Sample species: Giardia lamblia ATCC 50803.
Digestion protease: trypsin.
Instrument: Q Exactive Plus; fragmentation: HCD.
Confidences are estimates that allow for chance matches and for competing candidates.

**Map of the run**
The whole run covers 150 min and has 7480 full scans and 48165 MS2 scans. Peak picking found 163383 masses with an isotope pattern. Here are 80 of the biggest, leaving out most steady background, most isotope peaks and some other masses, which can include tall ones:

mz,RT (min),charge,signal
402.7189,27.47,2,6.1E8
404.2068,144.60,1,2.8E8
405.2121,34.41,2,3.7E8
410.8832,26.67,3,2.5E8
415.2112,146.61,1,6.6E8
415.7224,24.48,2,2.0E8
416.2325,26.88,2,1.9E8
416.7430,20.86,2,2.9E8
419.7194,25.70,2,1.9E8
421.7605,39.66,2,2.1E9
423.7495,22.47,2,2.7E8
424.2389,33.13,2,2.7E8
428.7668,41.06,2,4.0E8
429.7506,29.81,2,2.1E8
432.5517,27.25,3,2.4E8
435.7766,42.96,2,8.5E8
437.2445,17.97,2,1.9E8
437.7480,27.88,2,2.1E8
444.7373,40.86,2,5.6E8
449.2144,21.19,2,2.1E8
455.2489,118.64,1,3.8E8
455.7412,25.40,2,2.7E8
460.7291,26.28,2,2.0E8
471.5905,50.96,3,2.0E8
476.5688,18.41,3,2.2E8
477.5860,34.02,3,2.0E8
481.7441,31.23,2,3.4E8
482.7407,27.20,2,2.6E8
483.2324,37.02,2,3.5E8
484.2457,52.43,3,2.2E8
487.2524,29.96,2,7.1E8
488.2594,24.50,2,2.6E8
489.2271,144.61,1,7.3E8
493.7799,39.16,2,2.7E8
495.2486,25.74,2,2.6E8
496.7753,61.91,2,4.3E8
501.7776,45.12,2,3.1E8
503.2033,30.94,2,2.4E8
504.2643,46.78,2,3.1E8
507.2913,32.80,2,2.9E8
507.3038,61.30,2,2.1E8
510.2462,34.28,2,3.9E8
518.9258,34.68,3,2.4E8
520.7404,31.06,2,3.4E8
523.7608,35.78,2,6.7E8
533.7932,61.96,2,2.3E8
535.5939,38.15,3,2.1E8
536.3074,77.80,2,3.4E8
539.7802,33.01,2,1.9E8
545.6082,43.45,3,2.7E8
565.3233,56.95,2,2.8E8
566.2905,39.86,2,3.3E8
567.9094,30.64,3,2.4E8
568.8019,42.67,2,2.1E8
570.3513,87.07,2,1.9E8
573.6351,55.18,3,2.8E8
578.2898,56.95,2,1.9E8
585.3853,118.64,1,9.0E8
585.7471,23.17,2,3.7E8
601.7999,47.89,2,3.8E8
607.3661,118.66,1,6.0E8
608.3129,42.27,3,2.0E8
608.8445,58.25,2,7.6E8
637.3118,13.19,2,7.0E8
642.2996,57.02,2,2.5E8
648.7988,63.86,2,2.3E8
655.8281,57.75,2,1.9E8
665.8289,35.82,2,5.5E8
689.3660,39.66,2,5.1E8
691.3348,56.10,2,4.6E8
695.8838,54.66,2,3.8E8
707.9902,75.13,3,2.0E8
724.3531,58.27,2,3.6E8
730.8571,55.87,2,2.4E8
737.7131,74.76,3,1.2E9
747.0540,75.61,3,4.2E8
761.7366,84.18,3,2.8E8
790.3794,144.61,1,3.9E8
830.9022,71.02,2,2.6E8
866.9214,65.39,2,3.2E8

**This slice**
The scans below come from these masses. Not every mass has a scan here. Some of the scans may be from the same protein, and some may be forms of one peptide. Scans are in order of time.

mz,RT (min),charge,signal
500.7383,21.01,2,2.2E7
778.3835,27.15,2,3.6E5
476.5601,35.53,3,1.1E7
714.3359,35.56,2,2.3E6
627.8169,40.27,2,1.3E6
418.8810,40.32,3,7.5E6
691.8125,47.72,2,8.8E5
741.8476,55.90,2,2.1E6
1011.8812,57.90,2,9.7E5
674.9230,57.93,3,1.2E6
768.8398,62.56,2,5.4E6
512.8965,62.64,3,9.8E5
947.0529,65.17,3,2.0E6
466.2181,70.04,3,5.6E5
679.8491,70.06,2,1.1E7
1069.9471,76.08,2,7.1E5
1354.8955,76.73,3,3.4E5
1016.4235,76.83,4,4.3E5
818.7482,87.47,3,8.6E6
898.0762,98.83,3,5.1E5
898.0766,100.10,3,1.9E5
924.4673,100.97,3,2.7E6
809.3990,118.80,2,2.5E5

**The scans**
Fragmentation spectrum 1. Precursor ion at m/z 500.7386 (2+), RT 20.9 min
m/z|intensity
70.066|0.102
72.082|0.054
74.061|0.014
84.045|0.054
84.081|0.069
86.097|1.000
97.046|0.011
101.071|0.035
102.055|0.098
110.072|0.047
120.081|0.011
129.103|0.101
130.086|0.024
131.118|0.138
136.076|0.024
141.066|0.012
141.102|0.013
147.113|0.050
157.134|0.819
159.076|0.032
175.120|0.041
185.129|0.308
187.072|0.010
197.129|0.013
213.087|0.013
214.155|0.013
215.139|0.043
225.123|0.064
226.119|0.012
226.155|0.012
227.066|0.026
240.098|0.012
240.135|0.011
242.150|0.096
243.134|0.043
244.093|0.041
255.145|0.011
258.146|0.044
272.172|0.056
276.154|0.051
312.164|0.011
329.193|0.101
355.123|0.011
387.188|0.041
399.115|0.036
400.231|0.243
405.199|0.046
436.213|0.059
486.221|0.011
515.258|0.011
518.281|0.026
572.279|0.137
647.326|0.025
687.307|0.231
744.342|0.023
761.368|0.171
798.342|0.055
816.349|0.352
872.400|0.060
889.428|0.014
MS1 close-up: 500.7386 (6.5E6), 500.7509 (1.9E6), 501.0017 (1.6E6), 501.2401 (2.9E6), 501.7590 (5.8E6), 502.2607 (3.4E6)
Fragment matches:
175.12: y1
272.17: y2
329.19: y3
400.23: y4
515.26: y5
572.28: y6
687.31: y7
816.35: y8
185.13: b2
486.22: b5
255.15: y2-NH3
312.16: y3-NH3
798.34: y8-H2O
157.13: a2
159.08: int. DA-CO
187.07: int. DA
215.14: int. LE-CO
225.12: int. LE-H2O
226.12: int. AGP
243.13: int. LE
244.09: int. GDA
70.07: immonium P
84.05: immonium E-H2O
86.10: immonium L/I
102.06: immonium E
Interpretation: ALEDGDAGPR
Reliability: 99%

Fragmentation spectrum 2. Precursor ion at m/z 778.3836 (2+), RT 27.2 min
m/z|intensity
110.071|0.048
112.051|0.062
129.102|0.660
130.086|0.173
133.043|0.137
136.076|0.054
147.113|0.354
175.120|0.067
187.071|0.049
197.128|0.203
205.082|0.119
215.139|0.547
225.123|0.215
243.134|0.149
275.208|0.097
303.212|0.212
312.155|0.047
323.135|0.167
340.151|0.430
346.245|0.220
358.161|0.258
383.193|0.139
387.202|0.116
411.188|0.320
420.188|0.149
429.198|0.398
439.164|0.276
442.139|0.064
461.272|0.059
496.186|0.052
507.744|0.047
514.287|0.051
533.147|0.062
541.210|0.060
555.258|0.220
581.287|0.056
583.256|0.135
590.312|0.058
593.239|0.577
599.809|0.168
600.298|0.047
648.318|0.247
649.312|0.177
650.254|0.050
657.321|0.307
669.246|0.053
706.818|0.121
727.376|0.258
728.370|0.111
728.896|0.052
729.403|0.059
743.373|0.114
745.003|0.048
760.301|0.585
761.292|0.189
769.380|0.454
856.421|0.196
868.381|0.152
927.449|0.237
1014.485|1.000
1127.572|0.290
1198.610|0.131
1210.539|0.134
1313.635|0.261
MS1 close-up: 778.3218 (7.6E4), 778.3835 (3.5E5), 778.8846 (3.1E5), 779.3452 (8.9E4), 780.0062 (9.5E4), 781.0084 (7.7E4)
Fragment matches:
147.11: y1
275.21: y2
346.25: y3
461.27: y4
590.31: y5
727.38: y6
856.42: y7
927.45: y8
1014.49: y9
507.74: y9²⁺
1127.57: y10
1198.61: y11
599.81: y11²⁺
1313.64: y12
657.32: y12²⁺
243.13: b2
358.16: b3
429.20: b4
129.10: y1-H2O
130.09: y1-NH3
648.32: y12-H2O²⁺
225.12: b2-H2O
340.15: b3-H2O
411.19: b4-H2O
215.14: a2
769.38: parent-H2O²⁺
187.07: int. DA
110.07: immonium H
Interpretation: ELDALSAEHEDAKK
Reliability: 99%

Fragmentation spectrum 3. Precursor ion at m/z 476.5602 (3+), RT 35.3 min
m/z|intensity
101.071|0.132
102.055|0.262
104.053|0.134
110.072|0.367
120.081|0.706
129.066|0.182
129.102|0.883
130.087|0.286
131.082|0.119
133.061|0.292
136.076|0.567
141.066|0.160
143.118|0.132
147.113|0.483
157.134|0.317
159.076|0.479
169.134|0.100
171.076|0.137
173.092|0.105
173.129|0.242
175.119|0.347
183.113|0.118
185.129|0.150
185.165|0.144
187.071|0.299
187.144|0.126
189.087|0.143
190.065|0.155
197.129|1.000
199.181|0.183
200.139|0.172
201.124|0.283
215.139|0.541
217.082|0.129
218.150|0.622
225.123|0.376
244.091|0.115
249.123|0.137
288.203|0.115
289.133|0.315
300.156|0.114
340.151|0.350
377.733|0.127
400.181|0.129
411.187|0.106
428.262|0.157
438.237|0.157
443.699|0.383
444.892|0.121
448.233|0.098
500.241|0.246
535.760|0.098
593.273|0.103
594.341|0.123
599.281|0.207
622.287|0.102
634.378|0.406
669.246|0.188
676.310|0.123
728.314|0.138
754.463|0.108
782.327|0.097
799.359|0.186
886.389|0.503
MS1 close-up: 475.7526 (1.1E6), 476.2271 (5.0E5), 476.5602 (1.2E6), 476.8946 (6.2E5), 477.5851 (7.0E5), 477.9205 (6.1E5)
Compared with scan 2, the neutral mass is about 128.09 Da lighter. Shared peaks include that scan's y1. Moved by the same mass: scan 2's y3 to 218.15 (y2 here), y6 to 599.28 (y5 here), y7 to 728.31 (y6 here), y8 to 799.36 (y7 here), y9 to 886.39 (y8 here).
Fragment matches:
147.11: y1
218.15: y2
599.28: y5
728.31: y6
799.36: y7
400.18: y7²⁺
886.39: y8
443.70: y8²⁺
500.24: y9²⁺
535.76: y10²⁺
593.27: y11²⁺
129.10: y1-H2O
130.09: y1-NH3
200.14: y2-H2O
201.12: y2-NH3
782.33: y7-NH3
225.12: b2-H2O
340.15: b3-H2O
411.19: b4-H2O
102.06: a1
215.14: a2
300.16: int. LDA
110.07: immonium H
Interpretation: ELDALSAEHEDAK
Reliability: 99%

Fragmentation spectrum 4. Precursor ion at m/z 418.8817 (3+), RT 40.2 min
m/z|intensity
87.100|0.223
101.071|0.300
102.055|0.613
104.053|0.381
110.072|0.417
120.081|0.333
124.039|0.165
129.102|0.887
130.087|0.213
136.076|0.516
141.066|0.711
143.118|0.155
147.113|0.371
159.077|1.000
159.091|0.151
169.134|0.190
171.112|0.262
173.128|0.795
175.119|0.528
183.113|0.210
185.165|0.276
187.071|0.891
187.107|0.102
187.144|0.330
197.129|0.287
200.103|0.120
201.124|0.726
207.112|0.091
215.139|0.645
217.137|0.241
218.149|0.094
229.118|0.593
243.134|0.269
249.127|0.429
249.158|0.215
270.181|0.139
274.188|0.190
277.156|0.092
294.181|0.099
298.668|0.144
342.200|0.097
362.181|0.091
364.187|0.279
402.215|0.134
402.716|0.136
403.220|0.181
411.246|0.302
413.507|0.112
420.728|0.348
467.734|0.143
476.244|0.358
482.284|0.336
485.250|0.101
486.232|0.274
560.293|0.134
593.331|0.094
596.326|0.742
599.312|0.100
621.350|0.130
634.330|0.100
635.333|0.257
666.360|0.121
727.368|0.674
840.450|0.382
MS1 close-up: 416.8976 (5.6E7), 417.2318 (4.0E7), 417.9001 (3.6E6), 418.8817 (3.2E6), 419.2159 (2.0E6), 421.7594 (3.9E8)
Fragment matches:
175.12: y1
274.19: y2
411.25: y3
482.28: y4
596.33: y5
298.67: y5²⁺
727.37: y6
364.19: y6²⁺
840.45: y7
420.73: y7²⁺
485.25: y8²⁺
187.07: b2
476.24: y8-H2O²⁺
159.08: a2
342.20: int. VEL
102.06: immonium E
104.05: immonium M
110.07: immonium H
Interpretation: GEVELMNAHVR
Reliability: 99%

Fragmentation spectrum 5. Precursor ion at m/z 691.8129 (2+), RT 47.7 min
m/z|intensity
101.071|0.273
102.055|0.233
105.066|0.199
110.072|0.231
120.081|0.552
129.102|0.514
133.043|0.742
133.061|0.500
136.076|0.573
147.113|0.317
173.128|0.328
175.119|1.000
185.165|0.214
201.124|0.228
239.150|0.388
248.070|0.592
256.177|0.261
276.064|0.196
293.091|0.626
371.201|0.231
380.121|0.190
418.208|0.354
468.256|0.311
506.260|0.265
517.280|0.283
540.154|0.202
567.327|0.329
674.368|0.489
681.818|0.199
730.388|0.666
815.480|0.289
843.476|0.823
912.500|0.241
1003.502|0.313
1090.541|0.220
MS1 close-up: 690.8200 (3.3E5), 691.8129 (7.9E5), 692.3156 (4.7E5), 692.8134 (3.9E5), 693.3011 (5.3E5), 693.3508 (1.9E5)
Fragment matches:
133.06: y1
293.09: y2
380.12: y3
540.15: y4
256.18: b2
468.26: b4
567.33: b5
730.39: b6
843.48: b7
1003.50: b8
1090.54: b9
276.06: y2-NH3
239.15: b2-NH3
815.48: a7
248.07: int. C[+57.0215]S
133.04: immonium C(cam)
136.08: immonium Y
Interpretation: VRPDVYIC[+57.0215]SC[+57.0215]N
Reliability: 99%

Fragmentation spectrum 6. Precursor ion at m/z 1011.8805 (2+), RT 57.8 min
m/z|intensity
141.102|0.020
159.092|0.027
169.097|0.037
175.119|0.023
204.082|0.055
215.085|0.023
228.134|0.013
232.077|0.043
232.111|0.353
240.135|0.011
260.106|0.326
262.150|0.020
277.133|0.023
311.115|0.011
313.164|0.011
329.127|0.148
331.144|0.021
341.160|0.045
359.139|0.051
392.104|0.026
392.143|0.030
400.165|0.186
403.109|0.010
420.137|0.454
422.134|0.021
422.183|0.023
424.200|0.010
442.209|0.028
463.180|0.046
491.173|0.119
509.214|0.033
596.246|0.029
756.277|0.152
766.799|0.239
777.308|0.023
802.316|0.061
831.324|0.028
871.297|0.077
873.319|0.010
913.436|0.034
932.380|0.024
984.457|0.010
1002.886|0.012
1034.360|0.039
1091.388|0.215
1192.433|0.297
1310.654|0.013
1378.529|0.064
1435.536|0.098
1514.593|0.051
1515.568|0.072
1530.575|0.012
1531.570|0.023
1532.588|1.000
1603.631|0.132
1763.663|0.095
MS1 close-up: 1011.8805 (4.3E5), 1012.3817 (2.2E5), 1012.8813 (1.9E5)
Fragment matches:
175.12: y1
262.15: y2
422.18: y3
509.21: y4
596.25: y5
756.28: y6
871.30: y7
1034.36: y8
1091.39: y9
1192.43: y10
1435.54: y12
1532.59: y13
766.80: y13²⁺
1603.63: y14
802.32: y14²⁺
1763.66: y15
260.11: b2
420.14: b3
491.17: b4
831.32: b7
932.38: b8
1515.57: y13-NH3
873.32: y15-H2O²⁺
232.11: a2
392.14: a3
463.18: a4
1002.89: parent-H2O²⁺
141.10: int. AP-CO
169.10: int. AP
329.13: int. C[+57.0215]AP
331.14: int. VC[+57.0215]A
341.16: int. PGW
422.13: int. SSC[+57.0215]S
442.21: int. PGWT
159.09: immonium W
Interpretation: C[+57.0215]VC[+57.0215]APGWTGYDC[+57.0215]SSC[+57.0215]SR
Reliability: 99%

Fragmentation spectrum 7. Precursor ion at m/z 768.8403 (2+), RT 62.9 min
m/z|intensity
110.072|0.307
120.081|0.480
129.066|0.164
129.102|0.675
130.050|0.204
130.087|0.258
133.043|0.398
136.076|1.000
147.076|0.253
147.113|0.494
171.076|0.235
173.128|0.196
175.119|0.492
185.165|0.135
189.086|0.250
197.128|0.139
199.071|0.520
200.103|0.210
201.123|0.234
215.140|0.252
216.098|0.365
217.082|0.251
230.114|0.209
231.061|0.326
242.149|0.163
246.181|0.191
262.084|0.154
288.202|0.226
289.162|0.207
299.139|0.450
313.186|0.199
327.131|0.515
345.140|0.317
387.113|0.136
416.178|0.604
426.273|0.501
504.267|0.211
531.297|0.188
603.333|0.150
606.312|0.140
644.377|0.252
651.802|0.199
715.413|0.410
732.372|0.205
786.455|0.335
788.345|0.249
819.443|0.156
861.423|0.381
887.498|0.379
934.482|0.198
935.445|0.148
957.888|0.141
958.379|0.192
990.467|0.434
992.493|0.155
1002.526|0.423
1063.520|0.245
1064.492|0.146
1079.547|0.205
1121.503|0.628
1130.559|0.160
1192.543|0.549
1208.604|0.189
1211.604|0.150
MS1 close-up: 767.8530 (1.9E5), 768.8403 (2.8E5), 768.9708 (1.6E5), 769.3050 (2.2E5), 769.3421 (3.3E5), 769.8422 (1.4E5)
Fragment matches:
147.11: y1
246.18: y2
504.27: y4
603.33: y5
732.37: y6
861.42: y7
990.47: y8
1121.50: y9
1192.54: y10
217.08: b2
345.14: b3
416.18: b4
129.10: y1-H2O
130.09: y1-NH3
651.80: y11-H2O²⁺
199.07: b2-H2O
327.13: b3-H2O
189.09: a2
Interpretation: DTQAMEEEVEEVK
Reliability: 99%

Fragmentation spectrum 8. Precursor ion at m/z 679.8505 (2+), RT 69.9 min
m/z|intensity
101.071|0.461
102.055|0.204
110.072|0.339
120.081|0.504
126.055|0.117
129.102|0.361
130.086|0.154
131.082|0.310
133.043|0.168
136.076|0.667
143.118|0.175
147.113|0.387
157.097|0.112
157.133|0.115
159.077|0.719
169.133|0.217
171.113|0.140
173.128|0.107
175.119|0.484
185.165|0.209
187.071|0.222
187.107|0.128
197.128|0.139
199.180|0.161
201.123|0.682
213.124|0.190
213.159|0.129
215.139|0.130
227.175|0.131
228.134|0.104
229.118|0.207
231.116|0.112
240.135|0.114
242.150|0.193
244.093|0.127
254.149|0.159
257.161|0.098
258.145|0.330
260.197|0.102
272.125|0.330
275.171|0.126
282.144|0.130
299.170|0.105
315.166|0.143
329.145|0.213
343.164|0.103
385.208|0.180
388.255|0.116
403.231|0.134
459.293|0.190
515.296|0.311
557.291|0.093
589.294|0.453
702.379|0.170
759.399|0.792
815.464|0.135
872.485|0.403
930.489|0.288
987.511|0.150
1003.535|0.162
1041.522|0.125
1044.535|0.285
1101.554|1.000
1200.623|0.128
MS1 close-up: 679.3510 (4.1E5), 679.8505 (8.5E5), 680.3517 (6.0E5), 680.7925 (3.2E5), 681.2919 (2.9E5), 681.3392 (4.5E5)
Fragment matches:
175.12: y1
403.23: y3
589.29: y5
702.38: y6
759.40: y7
872.49: y8
987.51: y9
1044.54: y10
1101.55: y11
1200.62: y12
159.08: b2
258.15: b3
315.17: b4
240.14: b3-H2O
131.08: a2
228.13: int. AVG
329.15: int. VGGD
343.16: int. GGDL
102.06: immonium E
Interpretation: SAVGGDLGLGELDR
Reliability: 99%

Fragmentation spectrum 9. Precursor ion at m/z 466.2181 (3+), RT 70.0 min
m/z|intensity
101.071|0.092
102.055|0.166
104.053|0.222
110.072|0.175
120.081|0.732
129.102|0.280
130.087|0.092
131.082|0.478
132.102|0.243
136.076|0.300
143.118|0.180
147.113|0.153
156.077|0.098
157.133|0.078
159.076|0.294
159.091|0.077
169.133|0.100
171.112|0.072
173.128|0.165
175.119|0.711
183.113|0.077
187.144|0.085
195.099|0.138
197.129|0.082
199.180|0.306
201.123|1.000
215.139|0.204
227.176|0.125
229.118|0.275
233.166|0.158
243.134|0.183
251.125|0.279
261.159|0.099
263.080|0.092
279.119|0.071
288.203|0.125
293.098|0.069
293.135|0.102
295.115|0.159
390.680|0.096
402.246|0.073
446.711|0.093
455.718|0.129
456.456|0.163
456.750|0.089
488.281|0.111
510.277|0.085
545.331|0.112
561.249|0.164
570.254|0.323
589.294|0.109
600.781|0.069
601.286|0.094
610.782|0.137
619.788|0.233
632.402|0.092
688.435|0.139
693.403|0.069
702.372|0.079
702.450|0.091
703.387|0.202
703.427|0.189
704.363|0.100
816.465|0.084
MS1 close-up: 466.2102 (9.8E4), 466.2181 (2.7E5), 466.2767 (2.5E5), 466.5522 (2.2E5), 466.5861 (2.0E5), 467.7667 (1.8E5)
Fragment matches:
175.12: y1
589.29: y5
702.37: y6
570.25: y11²⁺
619.79: y12²⁺
159.08: b2
561.25: y11-H2O²⁺
610.78: y12-H2O²⁺
131.08: a2
102.06: immonium E
Interpretation: SAVGGDLGLGELDR with a calcium ion in place of two protons (+37.947 Da) (unlocalised)
Reliability: 40%
Also possible: something else (60%)

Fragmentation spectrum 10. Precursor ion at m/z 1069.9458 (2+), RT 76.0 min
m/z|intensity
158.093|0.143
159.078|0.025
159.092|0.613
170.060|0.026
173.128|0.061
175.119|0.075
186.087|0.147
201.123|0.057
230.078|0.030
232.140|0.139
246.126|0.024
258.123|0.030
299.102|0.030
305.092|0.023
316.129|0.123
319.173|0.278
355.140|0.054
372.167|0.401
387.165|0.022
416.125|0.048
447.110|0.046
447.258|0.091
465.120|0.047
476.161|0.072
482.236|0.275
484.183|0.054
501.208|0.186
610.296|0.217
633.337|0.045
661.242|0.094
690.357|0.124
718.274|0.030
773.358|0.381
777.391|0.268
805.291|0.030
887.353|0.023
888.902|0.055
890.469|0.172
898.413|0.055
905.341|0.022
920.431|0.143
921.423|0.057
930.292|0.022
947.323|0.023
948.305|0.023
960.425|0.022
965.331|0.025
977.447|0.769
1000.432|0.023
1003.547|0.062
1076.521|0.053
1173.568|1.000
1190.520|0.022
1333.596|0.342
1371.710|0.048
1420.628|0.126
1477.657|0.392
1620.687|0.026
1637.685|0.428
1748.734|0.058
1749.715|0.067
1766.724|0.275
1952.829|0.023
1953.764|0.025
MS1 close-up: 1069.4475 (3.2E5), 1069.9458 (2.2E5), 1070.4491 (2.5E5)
Fragment matches:
175.12: y1
232.14: y2
319.17: y3
482.24: y4
610.30: y5
773.36: y6
920.43: y7
977.45: y8
1076.52: y9
1173.57: y10
1333.60: y11
1420.63: y12
1477.66: y13
1637.69: y14
1766.72: y15
1952.83: y16
186.09: b2
372.17: b3
501.21: b4
661.24: b5
805.29: b7
965.33: b8
960.43: y8-NH3
1748.73: y15-H2O
1749.72: y15-NH3
355.14: b3-NH3
484.18: b4-NH3
947.32: b8-H2O
948.31: b8-NH3
158.09: a2
258.12: int. AW
305.09: int. C[+57.0215]GS
316.13: int. WE
387.17: int. AWE
465.12: int. C[+57.0215]GSC[+57.0215]
476.16: int. WEC[+57.0215]
159.09: immonium W
Interpretation: NAWEC[+57.0215]GSC[+57.0215]PVGFYQYSGR isolated at M+1
Reliability: 99%

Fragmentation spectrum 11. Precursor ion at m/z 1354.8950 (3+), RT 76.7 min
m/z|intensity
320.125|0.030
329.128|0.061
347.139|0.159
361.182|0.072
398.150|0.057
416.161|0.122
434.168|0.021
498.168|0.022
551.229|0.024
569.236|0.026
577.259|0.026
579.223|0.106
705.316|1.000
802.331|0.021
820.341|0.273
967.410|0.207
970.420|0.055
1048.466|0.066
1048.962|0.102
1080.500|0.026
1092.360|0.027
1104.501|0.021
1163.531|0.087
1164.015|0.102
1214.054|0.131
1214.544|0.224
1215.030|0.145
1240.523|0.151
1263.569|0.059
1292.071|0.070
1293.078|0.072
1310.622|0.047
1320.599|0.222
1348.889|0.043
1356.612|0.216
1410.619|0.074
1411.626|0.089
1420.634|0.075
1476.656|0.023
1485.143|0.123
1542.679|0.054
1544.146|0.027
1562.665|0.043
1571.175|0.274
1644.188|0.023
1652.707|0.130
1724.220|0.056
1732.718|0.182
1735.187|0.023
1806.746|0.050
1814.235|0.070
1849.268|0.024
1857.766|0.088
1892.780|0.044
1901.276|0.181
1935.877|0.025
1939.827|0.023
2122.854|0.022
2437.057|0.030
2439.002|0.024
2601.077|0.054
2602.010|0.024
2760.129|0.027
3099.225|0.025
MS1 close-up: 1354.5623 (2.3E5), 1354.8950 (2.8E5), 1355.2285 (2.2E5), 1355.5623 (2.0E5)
Fragment matches:
361.18: y3
577.26: y5
705.32: y7
820.34: y8
967.41: y9
1080.50: y10
1240.52: y11
1410.62: y13
1939.83: y18
970.42: y18²⁺
1048.47: y19²⁺
1163.53: y21²⁺
1214.05: y22²⁺
1263.57: y23²⁺
1292.07: y24²⁺
1320.60: y25²⁺
1420.63: y27²⁺
1485.14: y28²⁺
1542.68: y29²⁺
1571.18: y30²⁺
1652.71: y31²⁺
1732.72: y32²⁺
1814.24: y33²⁺
1857.77: y34²⁺
1901.28: y35²⁺
347.14: b3
434.17: b4
1092.36: b9
802.33: y8-H2O
1411.63: y27-H2O²⁺
1476.66: y28-NH3²⁺
1562.67: y30-NH3²⁺
1644.19: y31-NH3²⁺
1724.22: y32-NH3²⁺
1849.27: y34-NH3²⁺
1892.78: y35-NH3²⁺
329.13: b3-H2O
416.16: b4-H2O
579.22: b5-H2O
320.13: int. FN[+0.9840]G
498.17: int. SSYC[+57.0215]
1048.96: y19²⁺ M+1
Interpretation: C[+57.0215]VSSYC[+57.0215]YGDEEAGGVTTERPC[+57.0215]SGQGIC[+57.0215]IFN[+0.9840]GASEADR isolated at M+2
Reliability: 90%

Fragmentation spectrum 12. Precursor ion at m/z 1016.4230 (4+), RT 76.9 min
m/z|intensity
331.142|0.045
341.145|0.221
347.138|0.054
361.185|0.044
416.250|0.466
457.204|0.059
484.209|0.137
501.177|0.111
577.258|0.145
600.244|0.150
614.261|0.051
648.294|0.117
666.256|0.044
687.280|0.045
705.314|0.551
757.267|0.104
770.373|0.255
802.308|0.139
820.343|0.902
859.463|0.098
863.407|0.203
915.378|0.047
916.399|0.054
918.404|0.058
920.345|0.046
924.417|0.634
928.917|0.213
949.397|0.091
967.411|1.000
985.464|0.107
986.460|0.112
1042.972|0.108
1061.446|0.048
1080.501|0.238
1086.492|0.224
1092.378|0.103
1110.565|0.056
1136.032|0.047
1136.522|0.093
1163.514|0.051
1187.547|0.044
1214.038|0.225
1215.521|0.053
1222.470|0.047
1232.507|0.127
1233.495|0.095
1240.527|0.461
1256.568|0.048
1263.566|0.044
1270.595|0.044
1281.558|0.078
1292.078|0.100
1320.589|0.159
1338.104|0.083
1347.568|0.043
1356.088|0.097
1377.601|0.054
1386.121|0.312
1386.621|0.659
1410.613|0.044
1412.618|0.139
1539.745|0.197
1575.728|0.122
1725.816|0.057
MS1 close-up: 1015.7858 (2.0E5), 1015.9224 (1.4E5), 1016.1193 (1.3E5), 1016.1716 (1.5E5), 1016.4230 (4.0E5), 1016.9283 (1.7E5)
Fragment matches:
361.19: y3
577.26: y5
648.29: y6
705.31: y7
820.34: y8
967.41: y9
484.21: y9²⁺
1080.50: y10
1240.53: y11
1410.61: y13
1163.51: y21²⁺
1214.04: y22²⁺
1263.57: y23²⁺
1292.08: y24²⁺
1320.59: y25²⁺
1356.09: y26²⁺
347.14: b3
757.27: b6
920.35: b7
1092.38: b9
1061.45: b19²⁺
1233.50: b22²⁺
949.40: y9-H2O
331.14: int. GIC[+57.0215]
Interpretation: C[+57.0215]VSSYC[+57.0215]YGDEEAGGVTTERPC[+57.0215]SGQGIC[+57.0215]IFN[+0.9840]GASEADR isolated at M+2
Reliability: 90%

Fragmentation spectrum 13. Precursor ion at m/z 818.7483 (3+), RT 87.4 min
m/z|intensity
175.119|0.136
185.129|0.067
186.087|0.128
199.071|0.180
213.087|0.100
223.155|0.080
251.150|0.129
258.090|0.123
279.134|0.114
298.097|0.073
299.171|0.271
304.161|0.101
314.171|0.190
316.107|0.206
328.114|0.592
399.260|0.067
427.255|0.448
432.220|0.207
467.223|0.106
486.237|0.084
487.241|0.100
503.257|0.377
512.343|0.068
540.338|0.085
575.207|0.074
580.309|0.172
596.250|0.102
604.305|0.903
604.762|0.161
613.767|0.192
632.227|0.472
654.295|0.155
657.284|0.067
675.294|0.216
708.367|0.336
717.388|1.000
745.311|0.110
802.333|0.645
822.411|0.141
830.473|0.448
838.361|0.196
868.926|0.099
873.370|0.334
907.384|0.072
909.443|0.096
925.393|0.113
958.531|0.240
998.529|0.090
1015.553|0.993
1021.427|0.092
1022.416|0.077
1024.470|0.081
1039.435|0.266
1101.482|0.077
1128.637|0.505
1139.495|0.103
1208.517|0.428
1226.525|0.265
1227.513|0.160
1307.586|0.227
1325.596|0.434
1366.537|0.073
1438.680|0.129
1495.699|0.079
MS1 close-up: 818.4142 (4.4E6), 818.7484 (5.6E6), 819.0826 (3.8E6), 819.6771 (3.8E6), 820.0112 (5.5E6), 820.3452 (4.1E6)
Fragment matches:
175.12: y1
304.16: y2
432.22: y3
503.26: y4
604.31: y5
717.39: y6
830.47: y7
958.53: y8
1015.55: y9
1128.64: y10
251.15: b2
467.22: b4
580.31: b5
708.37: b6
822.41: b7
909.44: b8
1024.47: b9
1139.50: b10
1226.53: b11
613.77: b11²⁺
1325.60: b12
1438.68: b13
1495.70: b14
868.93: b16²⁺
998.53: y9-NH3
1208.52: b11-H2O
604.76: b11-H2O²⁺
1307.59: b12-H2O
654.30: b12-H2O²⁺
223.16: a2
186.09: int. GQ
299.17: int. LGQ
399.26: int. LITA
Interpretation: HITDLQNSDDSVLGQLITAQER isolated at M+1
Reliability: 99%

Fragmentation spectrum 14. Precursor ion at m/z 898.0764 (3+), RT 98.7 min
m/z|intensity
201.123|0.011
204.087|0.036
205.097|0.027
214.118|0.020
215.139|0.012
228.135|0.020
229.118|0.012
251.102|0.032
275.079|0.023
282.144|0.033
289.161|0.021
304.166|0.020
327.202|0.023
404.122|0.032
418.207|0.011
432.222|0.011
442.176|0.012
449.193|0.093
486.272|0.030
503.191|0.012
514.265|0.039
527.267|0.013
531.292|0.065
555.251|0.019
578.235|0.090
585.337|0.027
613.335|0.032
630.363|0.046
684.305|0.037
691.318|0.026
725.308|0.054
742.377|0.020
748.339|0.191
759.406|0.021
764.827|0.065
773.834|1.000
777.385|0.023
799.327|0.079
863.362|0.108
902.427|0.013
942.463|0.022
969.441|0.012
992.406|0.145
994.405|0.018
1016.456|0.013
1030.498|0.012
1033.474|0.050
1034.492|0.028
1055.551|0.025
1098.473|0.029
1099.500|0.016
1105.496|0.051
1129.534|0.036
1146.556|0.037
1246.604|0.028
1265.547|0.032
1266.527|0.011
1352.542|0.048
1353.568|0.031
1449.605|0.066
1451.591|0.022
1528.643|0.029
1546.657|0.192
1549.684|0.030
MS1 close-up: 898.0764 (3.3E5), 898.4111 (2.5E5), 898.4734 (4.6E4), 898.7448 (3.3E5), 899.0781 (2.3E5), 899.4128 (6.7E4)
Fragment matches:
289.16: y3
449.19: y4
578.24: y5
691.32: y6
748.34: y7
863.36: y8
992.41: y9
1105.50: y10
1352.54: y12
1449.61: y13
725.31: y13²⁺
1546.66: y14
773.83: y14²⁺
205.10: b2
304.17: b3
418.21: b4
531.29: b5
630.36: b6
759.41: b7
1033.47: b9
1146.56: b10
1528.64: y14-H2O
764.83: y14-H2O²⁺
514.27: b5-NH3
613.34: b6-NH3
742.38: b7-NH3
1016.46: b9-NH3
1129.53: b10-NH3
201.12: int. VE-CO
214.12: int. VN
228.14: int. NL
229.12: int. VE
275.08: int. NC[+57.0215]
282.14: int. PPS
327.20: int. VNL
404.12: int. ENC[+57.0215]
442.18: int. PPSC[+57.0215]
503.19: int. VENC[+57.0215]
684.31: int. PPSC[+57.0215]IE
Interpretation: GFVNLVENC[+57.0215]IPPSC[+57.0215]IEDGLEC[+57.0215]GGR
Reliability: 99%

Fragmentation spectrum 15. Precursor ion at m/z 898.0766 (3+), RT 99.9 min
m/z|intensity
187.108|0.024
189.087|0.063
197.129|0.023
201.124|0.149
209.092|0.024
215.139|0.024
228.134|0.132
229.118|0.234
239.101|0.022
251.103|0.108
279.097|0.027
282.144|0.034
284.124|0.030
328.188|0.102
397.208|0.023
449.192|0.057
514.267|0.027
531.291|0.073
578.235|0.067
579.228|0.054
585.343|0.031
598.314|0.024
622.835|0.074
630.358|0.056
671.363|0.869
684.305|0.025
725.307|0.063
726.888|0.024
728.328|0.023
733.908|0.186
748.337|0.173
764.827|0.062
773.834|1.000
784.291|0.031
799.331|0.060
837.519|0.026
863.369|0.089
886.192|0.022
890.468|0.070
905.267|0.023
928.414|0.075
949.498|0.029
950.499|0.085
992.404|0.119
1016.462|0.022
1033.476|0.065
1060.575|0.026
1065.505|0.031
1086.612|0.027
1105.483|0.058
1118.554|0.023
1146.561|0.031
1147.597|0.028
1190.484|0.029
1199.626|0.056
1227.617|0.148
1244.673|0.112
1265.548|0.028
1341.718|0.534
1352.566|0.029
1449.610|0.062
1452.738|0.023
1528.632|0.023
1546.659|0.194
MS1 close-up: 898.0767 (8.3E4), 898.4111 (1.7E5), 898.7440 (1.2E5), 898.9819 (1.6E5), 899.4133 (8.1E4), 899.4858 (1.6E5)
Same precursor as scan 14. Shared peaks include scan 14's y8, y9, y10, y12, y13, y13²⁺, y14 and y14²⁺.
Fragment matches:
449.19: y4
578.24: y5
748.34: y7
863.37: y8
992.40: y9
1105.48: y10
1352.57: y12
1449.61: y13
725.31: y13²⁺
1546.66: y14
773.83: y14²⁺
531.29: b5
630.36: b6
1033.48: b9
1146.56: b10
764.83: y14-H2O²⁺
514.27: b5-NH3
282.14: int. PPS
684.31: int. PPSC[+57.0215]IE
Interpretation: GFVNLVENC[+57.0215]IPPSC[+57.0215]IEDGLEC[+57.0215]GGR
Reliability: 99%
Probably mixed in: DIVQPPSGLTDLMIAAR (2+, m/z 898.98): b2 229.12, b3 328.19, y10 1060.58, y12 1244.67, y13 1341.72

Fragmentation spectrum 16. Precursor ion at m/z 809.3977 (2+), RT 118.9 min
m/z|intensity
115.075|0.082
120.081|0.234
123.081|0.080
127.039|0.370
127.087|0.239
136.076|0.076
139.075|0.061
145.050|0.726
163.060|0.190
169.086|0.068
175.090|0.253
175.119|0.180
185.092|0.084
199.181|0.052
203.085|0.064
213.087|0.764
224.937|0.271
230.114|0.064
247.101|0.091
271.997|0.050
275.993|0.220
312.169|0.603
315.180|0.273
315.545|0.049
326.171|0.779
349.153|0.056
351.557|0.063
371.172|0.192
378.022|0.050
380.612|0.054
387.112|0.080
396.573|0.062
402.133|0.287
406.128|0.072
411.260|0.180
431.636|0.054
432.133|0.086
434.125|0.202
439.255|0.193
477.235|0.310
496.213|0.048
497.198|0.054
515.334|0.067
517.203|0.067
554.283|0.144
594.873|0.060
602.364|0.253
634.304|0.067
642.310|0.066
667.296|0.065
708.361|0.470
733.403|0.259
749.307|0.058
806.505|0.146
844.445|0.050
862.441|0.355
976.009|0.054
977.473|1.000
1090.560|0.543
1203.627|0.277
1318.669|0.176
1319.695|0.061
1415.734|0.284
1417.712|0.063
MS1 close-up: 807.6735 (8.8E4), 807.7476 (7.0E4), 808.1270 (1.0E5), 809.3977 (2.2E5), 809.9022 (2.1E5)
Fragment matches:
175.12: y1
515.33: y4
602.36: y5
733.40: y6
862.44: y7
977.47: y8
1090.56: y9
1203.63: y10
1318.67: y11
1415.73: y12
708.36: y12²⁺
203.09: b2
844.45: y7-H2O
175.09: a2
326.17: int. PDL
439.26: int. PDLI
554.28: int. PDLID
Interpretation: AMPDLIDEMSNLIR
Reliability: 90%

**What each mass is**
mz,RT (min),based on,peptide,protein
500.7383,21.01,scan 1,ALEDGDAGPR,Ankyrin repeat protein 1 (A8BR64)
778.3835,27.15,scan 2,ELDALSAEHEDAKK,Ankyrin repeat protein 1 (A8BR64)
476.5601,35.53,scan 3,ELDALSAEHEDAK,Ankyrin repeat protein 1 (A8BR64)
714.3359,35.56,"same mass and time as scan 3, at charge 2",ELDALSAEHEDAK,Ankyrin repeat protein 1 (A8BR64)
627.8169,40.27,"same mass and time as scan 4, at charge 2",GEVELMNAHVR,Ankyrin repeat protein 1 (A8BR64)
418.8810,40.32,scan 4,GEVELMNAHVR,Ankyrin repeat protein 1 (A8BR64)
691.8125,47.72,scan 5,VRPDVYIC[+57.0215]SC[+57.0215]N,High cysteine membrane protein Group 1 (A8BRY1)
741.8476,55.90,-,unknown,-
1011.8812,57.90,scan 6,C[+57.0215]VC[+57.0215]APGWTGYDC[+57.0215]SSC[+57.0215]SR,High cysteine membrane protein Group 1 (A8BRY1)
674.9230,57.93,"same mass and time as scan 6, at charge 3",C[+57.0215]VC[+57.0215]APGWTGYDC[+57.0215]SSC[+57.0215]SR,High cysteine membrane protein Group 1 (A8BRY1)
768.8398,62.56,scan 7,DTQAMEEEVEEVK,Ankyrin repeat protein 1 (A8BR64)
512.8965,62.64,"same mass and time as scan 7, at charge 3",DTQAMEEEVEEVK,Ankyrin repeat protein 1 (A8BR64)
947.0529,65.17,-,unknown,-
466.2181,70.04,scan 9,SAVGGDLGLGELDR with a calcium ion in place of two protons (+37.947 Da); the site is not settled (only a guess),"Ankyrin repeat protein 1 (A8BR64), if the peptide is right"
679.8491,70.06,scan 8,SAVGGDLGLGELDR,Ankyrin repeat protein 1 (A8BR64)
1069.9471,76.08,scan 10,NAWEC[+57.0215]GSC[+57.0215]PVGFYQYSGR isolated at M+1,High cysteine membrane protein Group 1 (A8BRY1)
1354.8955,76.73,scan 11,C[+57.0215]VSSYC[+57.0215]YGDEEAGGVTTERPC[+57.0215]SGQGIC[+57.0215]IFN[+0.9840]GASEADR isolated at M+2,High cysteine membrane protein Group 1 (A8BRY1)
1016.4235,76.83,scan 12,C[+57.0215]VSSYC[+57.0215]YGDEEAGGVTTERPC[+57.0215]SGQGIC[+57.0215]IFN[+0.9840]GASEADR isolated at M+2,High cysteine membrane protein Group 1 (A8BRY1)
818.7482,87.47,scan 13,HITDLQNSDDSVLGQLITAQER isolated at M+1,Ankyrin repeat protein 1 (A8BR64)
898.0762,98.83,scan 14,GFVNLVENC[+57.0215]IPPSC[+57.0215]IEDGLEC[+57.0215]GGR,High cysteine membrane protein Group 1 (A8BRY1)
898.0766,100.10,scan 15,GFVNLVENC[+57.0215]IPPSC[+57.0215]IEDGLEC[+57.0215]GGR,High cysteine membrane protein Group 1 (A8BRY1)
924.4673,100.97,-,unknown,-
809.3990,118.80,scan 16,AMPDLIDEMSNLIR,Ankyrin repeat protein 1 (A8BR64)

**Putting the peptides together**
- Scans 1, 2, 3, 4, 7, 8, 13 and 16: 8 peptides of Ankyrin repeat protein 1 (GL50803_00115478, A8BR64). These scans cover residues 491-503, 515-525, 530-551, 579-592, 679-688, 694-707 and 714-727 of its 739 residues. Scan 9 may belong here too.
- Scans 5, 6, 10, 11, 12, 14 and 15: 5 peptides of High cysteine membrane protein Group 1 (GL50803_0015317, A8BRY1). These scans cover residues 38-78 and 88-153 of its 1615 residues.